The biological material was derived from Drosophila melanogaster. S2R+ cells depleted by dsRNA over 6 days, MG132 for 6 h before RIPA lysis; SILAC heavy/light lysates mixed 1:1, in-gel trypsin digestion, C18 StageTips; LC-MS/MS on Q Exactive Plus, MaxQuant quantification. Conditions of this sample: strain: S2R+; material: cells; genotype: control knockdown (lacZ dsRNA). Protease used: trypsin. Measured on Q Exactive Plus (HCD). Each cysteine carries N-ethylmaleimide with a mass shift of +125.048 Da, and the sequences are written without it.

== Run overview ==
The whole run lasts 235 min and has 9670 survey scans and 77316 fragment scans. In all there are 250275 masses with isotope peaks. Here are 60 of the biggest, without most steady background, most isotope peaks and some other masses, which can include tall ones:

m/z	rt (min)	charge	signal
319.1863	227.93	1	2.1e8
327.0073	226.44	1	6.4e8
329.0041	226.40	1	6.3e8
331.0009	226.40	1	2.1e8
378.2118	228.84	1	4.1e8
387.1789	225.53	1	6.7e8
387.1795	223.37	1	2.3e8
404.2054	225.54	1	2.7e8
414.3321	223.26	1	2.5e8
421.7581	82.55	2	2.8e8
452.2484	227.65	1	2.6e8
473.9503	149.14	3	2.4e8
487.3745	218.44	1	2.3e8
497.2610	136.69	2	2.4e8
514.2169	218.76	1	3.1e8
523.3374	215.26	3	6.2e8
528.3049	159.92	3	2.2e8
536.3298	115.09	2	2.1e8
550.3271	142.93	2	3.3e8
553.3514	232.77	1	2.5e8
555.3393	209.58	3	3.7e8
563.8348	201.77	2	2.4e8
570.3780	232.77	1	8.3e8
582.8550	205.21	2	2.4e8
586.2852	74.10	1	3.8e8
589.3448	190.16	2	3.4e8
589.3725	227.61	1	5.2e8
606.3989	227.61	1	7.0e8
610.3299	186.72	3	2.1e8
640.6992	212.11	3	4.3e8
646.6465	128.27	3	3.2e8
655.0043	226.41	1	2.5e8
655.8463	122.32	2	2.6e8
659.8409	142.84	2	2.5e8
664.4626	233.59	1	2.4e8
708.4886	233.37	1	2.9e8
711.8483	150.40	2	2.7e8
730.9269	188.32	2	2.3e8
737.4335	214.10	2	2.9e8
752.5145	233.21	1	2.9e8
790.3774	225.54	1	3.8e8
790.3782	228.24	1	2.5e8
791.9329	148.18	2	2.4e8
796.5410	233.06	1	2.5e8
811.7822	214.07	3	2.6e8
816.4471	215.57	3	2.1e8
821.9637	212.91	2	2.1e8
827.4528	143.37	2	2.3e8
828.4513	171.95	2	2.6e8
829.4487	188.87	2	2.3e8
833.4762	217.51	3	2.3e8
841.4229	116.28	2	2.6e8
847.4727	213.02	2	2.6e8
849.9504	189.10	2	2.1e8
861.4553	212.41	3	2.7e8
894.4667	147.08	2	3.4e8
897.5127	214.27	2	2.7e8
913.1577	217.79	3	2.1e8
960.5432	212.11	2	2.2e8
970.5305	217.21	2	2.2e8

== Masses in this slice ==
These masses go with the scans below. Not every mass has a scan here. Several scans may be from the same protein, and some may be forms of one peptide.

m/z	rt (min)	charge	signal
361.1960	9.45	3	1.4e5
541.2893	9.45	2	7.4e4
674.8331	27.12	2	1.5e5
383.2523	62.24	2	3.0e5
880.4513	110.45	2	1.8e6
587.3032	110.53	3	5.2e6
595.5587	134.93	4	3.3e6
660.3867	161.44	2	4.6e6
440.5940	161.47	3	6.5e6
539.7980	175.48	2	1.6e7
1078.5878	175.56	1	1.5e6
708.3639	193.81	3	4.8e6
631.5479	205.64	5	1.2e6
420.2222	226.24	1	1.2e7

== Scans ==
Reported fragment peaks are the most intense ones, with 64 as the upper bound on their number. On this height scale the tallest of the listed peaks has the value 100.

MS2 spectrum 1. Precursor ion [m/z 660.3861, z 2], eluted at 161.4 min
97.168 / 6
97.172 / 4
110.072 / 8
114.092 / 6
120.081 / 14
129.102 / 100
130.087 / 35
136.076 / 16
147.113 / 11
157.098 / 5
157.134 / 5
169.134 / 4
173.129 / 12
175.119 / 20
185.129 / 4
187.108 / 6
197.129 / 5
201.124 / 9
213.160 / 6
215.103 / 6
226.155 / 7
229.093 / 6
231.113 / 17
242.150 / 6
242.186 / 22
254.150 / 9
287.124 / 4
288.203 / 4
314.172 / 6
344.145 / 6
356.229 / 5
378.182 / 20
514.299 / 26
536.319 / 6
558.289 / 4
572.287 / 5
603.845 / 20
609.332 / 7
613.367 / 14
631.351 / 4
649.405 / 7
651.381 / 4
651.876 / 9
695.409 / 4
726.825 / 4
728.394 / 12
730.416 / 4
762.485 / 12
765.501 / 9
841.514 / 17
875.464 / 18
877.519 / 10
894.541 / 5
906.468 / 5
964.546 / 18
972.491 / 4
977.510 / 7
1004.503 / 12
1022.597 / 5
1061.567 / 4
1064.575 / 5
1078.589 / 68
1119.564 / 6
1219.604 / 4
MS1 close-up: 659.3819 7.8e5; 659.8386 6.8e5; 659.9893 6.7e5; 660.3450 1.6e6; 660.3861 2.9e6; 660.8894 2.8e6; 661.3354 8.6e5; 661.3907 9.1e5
Interpreted peaks: y1 175.119; y2 288.203; y4 536.319; y5 649.405; y6 762.485; y7 877.519; y8 964.546; y9 1078.589; y10++ 603.845; b2 242.186; b3 356.229; b5 558.289; y9-NH3 1061.567; parent-H2O++ 651.381; parent-NH3++ 651.876; immonium F 120.081
Interpretation: LKNSDLLTFLR, 0.99

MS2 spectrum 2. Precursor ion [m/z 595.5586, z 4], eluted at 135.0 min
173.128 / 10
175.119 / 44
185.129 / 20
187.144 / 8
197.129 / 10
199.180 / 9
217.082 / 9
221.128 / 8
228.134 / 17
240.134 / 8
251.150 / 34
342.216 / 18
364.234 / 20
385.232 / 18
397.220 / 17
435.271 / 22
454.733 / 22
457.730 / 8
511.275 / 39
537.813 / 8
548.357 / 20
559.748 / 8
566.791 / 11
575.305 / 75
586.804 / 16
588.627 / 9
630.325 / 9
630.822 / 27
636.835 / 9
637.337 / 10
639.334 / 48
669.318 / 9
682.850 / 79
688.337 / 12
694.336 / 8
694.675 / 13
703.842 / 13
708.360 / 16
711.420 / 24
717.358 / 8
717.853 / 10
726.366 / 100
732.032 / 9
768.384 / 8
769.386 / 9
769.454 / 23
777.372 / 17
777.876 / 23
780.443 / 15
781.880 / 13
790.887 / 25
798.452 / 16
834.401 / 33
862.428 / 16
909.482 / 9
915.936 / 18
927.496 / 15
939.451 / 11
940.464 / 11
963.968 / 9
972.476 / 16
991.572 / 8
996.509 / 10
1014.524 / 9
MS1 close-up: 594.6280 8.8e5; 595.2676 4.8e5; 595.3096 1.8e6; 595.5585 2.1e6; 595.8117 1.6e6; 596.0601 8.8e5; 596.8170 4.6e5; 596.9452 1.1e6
Interpreted peaks: y1 175.119; y5 637.337; y6++ 397.220; y7++ 454.733; y8++ 511.275; y9++ 575.305; y10++ 639.334; y11++ 682.850; y12++ 726.366; y13++ 790.887; y14++ 834.401; y15++ 915.936; y16++ 972.476; y17+++ 694.336; y18+++ 732.032; b2 185.129; b4 435.271; b5 548.357; b6 711.420; b7 798.452; b8 927.496; b9 1014.524; y9-NH3++ 566.791; y10-H2O++ 630.325; y10-NH3++ 630.822; y12-H2O++ 717.358; y12-NH3++ 717.853; y13-H2O++ 781.880; y16-NH3++ 963.968; b7-H2O 780.443; b8-H2O 909.482; b9-H2O 996.509; int(SE) 217.082; int(IH) 251.150; int(LIH) 364.234; y17+++ M+1 694.675
Interpretation: ALIHLYSESSQQIDRESFVR with an M+1 precursor, 0.99

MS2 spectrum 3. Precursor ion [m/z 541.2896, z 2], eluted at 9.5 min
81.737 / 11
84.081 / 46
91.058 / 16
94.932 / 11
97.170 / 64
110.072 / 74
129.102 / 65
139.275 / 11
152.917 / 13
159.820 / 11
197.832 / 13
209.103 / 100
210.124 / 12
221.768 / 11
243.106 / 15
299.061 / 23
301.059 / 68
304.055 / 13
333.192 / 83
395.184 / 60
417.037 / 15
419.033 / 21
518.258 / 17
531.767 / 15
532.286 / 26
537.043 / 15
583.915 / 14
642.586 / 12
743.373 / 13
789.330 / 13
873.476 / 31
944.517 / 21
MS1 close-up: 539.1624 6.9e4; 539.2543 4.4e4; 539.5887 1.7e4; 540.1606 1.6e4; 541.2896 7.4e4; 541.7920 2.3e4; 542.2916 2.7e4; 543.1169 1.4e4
Interpreted peaks: y4 518.258; y8 873.476; y9 944.517; b2 209.103; y1-H2O 129.102; parent-H2O++ 532.286; immonium K-NH3 84.081; immonium H 110.072
Interpretation: HAGGKLNEQK, 0.90

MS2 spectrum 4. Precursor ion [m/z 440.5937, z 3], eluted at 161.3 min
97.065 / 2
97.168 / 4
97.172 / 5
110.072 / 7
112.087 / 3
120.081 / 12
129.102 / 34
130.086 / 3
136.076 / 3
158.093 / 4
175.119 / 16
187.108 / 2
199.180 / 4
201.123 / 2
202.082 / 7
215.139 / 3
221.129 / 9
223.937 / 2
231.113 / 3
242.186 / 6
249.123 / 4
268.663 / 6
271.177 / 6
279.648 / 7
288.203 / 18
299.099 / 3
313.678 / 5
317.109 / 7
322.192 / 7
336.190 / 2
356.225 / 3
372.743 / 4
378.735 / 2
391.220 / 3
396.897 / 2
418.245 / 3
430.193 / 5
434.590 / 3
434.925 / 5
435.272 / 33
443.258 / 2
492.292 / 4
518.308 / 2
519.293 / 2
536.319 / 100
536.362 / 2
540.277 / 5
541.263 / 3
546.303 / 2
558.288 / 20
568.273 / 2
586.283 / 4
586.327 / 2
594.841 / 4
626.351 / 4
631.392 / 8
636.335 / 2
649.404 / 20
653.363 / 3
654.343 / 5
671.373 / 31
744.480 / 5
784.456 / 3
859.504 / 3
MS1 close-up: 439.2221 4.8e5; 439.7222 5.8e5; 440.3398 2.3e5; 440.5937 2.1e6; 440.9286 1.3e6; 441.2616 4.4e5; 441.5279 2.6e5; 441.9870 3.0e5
Same neutral mass as scan 1, at another charge and at about the same time. Recurring here: scan 1's b2, b3, b5, y1, y2, y4 and y5.
Interpreted peaks: y1 175.119; y2 288.203; y3 435.272; y4 536.319; y4++ 268.663; y5 649.404; b2 242.186; b3 356.225; b4 443.258; b5 558.288; b5++ 279.648; b6 671.373; b6++ 336.190; b7 784.456; y1-NH3 158.093; y2-NH3 271.177; y3-NH3 418.245; y4-H2O 518.308; y4-NH3 519.293; y5-H2O 631.392; y6-H2O 744.480; y6-H2O++ 372.743; y7-H2O 859.504; y10-H2O++ 594.841; b5-H2O 540.277; b5-NH3 541.263; b6-H2O 653.363; b6-NH3 654.343; parent-H2O+++ 434.590; int(NS) 202.082; int(LT) 215.139; int(TF-CO) 221.129; int(TF-H2O) 231.113; int(TF) 249.123; int(NSD-H2O) 299.099; int(NSD) 317.109; int(NSDL) 430.193; immonium R-NH3 112.087; immonium F 120.081; parent-H2O+++ M+1 434.925
Interpretation: LKNSDLLTFLR, 0.95

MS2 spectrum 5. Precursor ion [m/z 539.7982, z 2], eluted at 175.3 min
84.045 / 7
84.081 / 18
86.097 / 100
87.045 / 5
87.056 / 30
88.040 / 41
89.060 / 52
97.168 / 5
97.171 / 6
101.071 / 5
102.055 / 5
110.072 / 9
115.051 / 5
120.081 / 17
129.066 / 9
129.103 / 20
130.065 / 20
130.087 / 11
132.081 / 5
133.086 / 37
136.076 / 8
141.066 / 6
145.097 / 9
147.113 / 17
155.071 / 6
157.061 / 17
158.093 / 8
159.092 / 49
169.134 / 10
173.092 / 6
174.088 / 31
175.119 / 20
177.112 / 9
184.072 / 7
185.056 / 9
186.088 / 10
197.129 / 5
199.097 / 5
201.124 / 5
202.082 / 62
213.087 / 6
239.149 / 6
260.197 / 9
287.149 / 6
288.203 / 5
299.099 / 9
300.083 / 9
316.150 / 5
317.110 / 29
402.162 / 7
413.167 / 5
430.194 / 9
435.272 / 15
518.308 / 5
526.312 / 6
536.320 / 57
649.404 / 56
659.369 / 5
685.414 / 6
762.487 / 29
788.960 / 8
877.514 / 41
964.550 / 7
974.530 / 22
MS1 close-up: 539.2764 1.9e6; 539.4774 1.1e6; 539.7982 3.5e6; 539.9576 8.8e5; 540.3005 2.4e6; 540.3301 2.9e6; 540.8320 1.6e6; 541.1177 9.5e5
Against scan 1, this peptide measures about 241.18 Da lighter. Recurring here: scan 1's y1, y2, y4, y5, y6, y7 and y8. Shifted by that mass: scan 1's b5 to 317.110 (b3 here).
Interpreted peaks: y1 175.119; y2 288.203; y3 435.272; y4 536.320; y5 649.404; y6 762.487; y7 877.514; y8 964.550; b2 202.082; b3 317.110; b4 430.194; y1-NH3 158.093; y4-H2O 518.308; b2-H2O 184.072; b2-NH3 185.056; b3-H2O 299.099; b3-NH3 300.083; b4-NH3 413.167; a1 87.056; a2 174.088; int(SDL) 316.150; immonium L/I 86.097; immonium D 88.040; immonium F 120.081
Interpretation: NSDLLTFLR, 0.99

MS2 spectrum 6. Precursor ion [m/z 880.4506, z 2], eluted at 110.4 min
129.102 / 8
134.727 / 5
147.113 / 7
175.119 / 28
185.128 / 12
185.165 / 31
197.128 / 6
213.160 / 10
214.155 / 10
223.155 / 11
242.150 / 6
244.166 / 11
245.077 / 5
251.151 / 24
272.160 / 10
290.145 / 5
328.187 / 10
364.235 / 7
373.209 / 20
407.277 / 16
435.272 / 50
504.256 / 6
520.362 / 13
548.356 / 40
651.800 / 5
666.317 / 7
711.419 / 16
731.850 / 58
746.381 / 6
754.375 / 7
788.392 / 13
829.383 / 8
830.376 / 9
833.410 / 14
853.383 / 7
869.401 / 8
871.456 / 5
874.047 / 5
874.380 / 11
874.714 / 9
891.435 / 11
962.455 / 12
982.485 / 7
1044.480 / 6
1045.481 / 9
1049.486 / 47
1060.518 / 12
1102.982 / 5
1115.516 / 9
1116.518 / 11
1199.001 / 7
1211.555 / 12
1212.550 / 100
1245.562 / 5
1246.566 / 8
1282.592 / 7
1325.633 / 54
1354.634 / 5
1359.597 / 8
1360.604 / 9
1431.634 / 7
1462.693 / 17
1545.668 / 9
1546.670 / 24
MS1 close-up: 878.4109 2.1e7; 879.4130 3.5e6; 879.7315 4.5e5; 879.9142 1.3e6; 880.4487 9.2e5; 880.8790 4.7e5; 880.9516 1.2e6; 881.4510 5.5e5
Interpreted peaks: y1 175.119; y2 290.145; y6 746.381; y7 833.410; y8 962.455; y9 1049.486; y10 1212.550; y11 1325.633; y12 1462.693; y12++ 731.850; y13++ 788.392; b2 185.128; b4 435.272; b5 548.356; b6 711.419; a4 407.277; a5 520.362; parent-H2O++ 871.456; int(QI-CO) 214.155; int(IH-CO) 223.155; int(QI) 242.150; int(IH) 251.151; int(LIH) 364.235
Interpretation: ALIHLYSESSQQIDR, 0.99

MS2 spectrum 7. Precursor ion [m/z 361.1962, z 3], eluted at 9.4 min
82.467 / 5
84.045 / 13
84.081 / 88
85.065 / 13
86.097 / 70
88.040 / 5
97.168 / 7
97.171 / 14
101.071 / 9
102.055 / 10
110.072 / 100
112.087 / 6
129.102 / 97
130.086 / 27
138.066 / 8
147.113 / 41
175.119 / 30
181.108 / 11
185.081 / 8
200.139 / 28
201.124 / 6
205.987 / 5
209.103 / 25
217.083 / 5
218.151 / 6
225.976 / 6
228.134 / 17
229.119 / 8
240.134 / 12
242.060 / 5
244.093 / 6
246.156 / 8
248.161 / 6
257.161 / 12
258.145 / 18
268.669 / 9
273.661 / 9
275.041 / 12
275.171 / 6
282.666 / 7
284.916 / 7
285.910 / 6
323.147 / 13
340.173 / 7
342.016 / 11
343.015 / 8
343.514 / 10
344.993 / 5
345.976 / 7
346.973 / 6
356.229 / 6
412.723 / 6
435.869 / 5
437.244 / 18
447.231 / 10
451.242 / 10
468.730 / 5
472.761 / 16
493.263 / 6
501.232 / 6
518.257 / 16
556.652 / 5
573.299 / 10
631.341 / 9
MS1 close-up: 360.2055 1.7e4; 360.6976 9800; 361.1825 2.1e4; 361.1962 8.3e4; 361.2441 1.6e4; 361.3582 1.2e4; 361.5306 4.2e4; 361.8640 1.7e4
Interpreted peaks: y1 147.113; y2 275.171; y4 518.257; y5 631.341; y8++ 437.244; y9++ 472.761; b2 209.103; b4 323.147; b5 451.242; b6++ 282.666; y1-H2O 129.102; y1-NH3 130.086; y2-H2O 257.161; y2-NH3 258.145; y4-NH3 501.232; b6-H2O++ 273.661; a2 181.108; int(LN-CO) 200.139; int(LN) 228.134; int(NE) 244.093; int(KLN) 356.229; immonium E-H2O 84.045; immonium K-NH3 84.081; immonium L/I 86.097; immonium Q 101.071; immonium E 102.055; immonium H 110.072
Interpretation: HAGGKLNEQK, 0.99

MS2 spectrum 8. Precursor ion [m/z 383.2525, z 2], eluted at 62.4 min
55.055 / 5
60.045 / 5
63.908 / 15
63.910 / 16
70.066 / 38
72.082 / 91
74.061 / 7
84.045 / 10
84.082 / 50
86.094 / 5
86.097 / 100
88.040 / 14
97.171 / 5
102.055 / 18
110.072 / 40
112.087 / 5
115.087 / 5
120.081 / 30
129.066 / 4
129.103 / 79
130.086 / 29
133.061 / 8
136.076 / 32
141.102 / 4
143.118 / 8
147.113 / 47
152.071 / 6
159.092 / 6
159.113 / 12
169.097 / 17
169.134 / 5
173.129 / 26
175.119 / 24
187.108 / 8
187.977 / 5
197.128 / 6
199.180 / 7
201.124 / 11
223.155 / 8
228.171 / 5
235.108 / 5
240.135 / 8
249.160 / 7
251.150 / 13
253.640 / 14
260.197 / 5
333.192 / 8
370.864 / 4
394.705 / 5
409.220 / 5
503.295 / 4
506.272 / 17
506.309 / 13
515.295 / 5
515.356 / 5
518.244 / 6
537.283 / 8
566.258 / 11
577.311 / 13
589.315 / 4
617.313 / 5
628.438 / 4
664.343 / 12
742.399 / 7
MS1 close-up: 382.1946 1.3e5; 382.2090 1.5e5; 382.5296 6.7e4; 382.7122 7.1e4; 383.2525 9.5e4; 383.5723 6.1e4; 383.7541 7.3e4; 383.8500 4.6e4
Interpreted peaks: y1 147.113; y2 260.197; y5 515.356; y6 628.438; b2 251.150; b5 506.309; y1-H2O 129.103; y1-NH3 130.086; a2 223.155; immonium K-NH3 84.082; immonium L/I 86.097; immonium H 110.072
Interpretation: HLLAAIK, 0.35

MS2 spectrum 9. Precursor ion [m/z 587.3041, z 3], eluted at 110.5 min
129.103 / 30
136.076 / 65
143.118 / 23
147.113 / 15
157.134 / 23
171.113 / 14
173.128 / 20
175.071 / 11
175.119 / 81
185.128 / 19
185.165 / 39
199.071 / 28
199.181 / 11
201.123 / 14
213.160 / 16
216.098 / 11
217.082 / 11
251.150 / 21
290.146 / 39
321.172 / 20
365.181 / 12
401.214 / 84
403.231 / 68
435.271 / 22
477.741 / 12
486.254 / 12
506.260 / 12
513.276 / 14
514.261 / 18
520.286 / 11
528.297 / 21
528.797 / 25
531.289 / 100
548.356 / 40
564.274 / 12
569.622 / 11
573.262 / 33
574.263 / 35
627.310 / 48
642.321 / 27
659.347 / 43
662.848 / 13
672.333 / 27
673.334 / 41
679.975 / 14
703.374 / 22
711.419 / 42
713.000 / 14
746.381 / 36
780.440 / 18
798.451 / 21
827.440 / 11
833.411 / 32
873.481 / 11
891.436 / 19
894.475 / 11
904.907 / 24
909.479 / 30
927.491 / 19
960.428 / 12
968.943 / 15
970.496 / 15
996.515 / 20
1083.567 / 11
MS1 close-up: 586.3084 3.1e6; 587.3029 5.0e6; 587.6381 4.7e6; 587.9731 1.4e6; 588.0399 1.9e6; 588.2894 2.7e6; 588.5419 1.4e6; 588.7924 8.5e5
Same neutral mass as scan 6, at another charge and at about the same time. Recurring here: scan 6's b2, b4, b5, b6, y1, y2, y6 and y7.
Interpreted peaks: y1 175.119; y2 290.146; y3 403.231; y4 531.289; y5 659.347; y6 746.381; y7 833.411; b2 185.128; b4 435.271; b5 548.356; b6 711.419; b7 798.451; b8 927.491; y4-H2O 513.276; y4-NH3 514.261; y5-NH3 642.321; y5-H2O++ 321.172; y6-NH3++ 365.181; b7-H2O 780.440; b8-H2O 909.479; b9-H2O 996.515; a2 157.134; int(SS) 175.071; int(SE-H2O) 199.071; int(SQ) 216.098; int(SE) 217.082; int(IH) 251.150; immonium Y 136.076
Interpretation: ALIHLYSESSQQIDR, 0.99

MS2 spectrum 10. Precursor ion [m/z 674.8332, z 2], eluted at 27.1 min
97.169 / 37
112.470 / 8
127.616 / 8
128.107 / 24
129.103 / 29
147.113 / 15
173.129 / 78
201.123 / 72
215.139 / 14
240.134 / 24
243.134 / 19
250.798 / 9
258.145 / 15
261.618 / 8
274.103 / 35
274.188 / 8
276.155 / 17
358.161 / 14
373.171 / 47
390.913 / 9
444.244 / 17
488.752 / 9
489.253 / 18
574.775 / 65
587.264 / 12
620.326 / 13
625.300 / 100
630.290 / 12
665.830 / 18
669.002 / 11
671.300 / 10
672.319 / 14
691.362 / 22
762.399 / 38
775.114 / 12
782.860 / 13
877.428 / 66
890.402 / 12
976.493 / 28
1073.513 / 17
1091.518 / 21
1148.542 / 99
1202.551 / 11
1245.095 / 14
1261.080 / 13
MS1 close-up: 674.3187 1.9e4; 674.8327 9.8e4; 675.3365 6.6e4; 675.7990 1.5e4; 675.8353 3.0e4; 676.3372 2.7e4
Interpreted peaks: y1 147.113; y2 276.155; y5 620.326; y6 691.362; y7 762.399; y8 877.428; y9 976.493; y9++ 488.752; y10 1091.518; y11 1148.542; y11++ 574.775; y12++ 625.300; b2 201.123; b3 258.145; b4 373.171; b6 587.264; b11 1073.513; b12 1202.551; y1-H2O 129.103; b3-H2O 240.134; a2 173.129; parent-H2O++ 665.830; int(TGD) 274.103
Interpretation: VTGDVDAASKEEK, 0.99

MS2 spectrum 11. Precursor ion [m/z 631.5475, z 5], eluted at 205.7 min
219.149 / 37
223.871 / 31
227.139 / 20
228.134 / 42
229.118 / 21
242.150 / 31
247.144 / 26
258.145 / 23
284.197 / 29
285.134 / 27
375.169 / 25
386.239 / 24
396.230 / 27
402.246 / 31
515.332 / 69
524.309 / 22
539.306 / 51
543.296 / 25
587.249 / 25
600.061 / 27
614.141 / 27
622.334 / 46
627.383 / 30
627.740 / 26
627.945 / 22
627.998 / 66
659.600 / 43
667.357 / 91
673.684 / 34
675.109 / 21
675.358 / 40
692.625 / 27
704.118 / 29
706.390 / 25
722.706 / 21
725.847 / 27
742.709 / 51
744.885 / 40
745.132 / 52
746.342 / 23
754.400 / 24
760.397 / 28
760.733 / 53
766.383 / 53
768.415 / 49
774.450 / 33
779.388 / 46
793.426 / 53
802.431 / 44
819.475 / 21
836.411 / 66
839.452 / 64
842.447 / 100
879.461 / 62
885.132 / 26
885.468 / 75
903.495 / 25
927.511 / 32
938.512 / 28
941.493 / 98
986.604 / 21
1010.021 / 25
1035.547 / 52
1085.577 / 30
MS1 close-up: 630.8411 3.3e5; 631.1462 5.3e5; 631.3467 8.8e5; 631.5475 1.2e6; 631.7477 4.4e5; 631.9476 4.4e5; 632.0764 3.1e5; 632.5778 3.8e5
Interpreted peaks: no ion series assigned
Interpretation: no confident match

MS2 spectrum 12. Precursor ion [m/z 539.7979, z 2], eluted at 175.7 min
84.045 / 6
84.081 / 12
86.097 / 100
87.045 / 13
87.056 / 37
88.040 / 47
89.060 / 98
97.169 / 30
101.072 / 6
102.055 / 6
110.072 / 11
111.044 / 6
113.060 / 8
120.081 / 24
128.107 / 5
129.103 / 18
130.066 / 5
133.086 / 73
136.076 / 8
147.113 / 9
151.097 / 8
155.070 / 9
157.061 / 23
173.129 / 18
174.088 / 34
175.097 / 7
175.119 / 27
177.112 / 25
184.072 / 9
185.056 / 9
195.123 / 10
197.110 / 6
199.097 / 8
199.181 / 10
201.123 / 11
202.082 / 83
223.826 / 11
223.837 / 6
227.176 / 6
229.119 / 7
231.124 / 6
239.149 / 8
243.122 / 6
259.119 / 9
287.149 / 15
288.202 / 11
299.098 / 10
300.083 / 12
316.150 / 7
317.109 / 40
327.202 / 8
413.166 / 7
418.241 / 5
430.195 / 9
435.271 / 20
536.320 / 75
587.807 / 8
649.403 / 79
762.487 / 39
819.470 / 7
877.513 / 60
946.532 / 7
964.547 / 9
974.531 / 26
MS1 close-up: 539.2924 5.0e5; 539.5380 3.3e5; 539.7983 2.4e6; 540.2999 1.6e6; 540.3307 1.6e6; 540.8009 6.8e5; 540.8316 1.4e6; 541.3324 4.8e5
The same precursor as scan 5 and at about the same time. Recurring here: scan 5's y1, y2, y3, y4, y5, y6, y7 and y8.
Interpreted peaks: y1 175.119; y2 288.202; y3 435.271; y4 536.320; y5 649.403; y6 762.487; y7 877.513; y8 964.547; b2 202.082; b3 317.109; b4 430.195; y3-NH3 418.241; y8-H2O 946.532; b2-H2O 184.072; b2-NH3 185.056; b3-H2O 299.098; b3-NH3 300.083; b4-NH3 413.166; a1 87.056; a2 174.088; int(LL-CO) 199.181; int(DL-CO) 201.123; int(LL) 227.176; int(DL) 229.119; int(SDL) 316.150; immonium L/I 86.097; immonium D 88.040; immonium F 120.081
Interpretation: NSDLLTFLR, 0.99

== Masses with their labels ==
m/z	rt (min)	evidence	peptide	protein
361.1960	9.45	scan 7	HAGGKLNEQK	LPCAT
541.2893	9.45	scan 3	HAGGKLNEQK	LPCAT
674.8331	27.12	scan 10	VTGDVDAASKEEK	su(w[a])
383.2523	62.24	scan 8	HLLAAIK (only a guess)	su(w[a]), if the peptide is right
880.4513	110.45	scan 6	ALIHLYSESSQQIDR	LPCAT
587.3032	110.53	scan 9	ALIHLYSESSQQIDR	LPCAT
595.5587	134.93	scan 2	ALIHLYSESSQQIDRESFVR with an M+1 precursor	LPCAT
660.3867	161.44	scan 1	LKNSDLLTFLR	LPCAT
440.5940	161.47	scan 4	LKNSDLLTFLR	LPCAT
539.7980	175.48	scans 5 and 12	NSDLLTFLR	LPCAT
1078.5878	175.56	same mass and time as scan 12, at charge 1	NSDLLTFLR	LPCAT
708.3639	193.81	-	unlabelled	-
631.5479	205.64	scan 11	unlabelled	-
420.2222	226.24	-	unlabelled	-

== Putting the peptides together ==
- Scans 1, 2, 3, 4, 5, 6, 7, 9 and 12: 5 peptides of Lysophosphatidylcholine acyltransferase (LPCAT, Q0KHU5). These scans cover residues 436-466 and 470-479 of its 533 residues.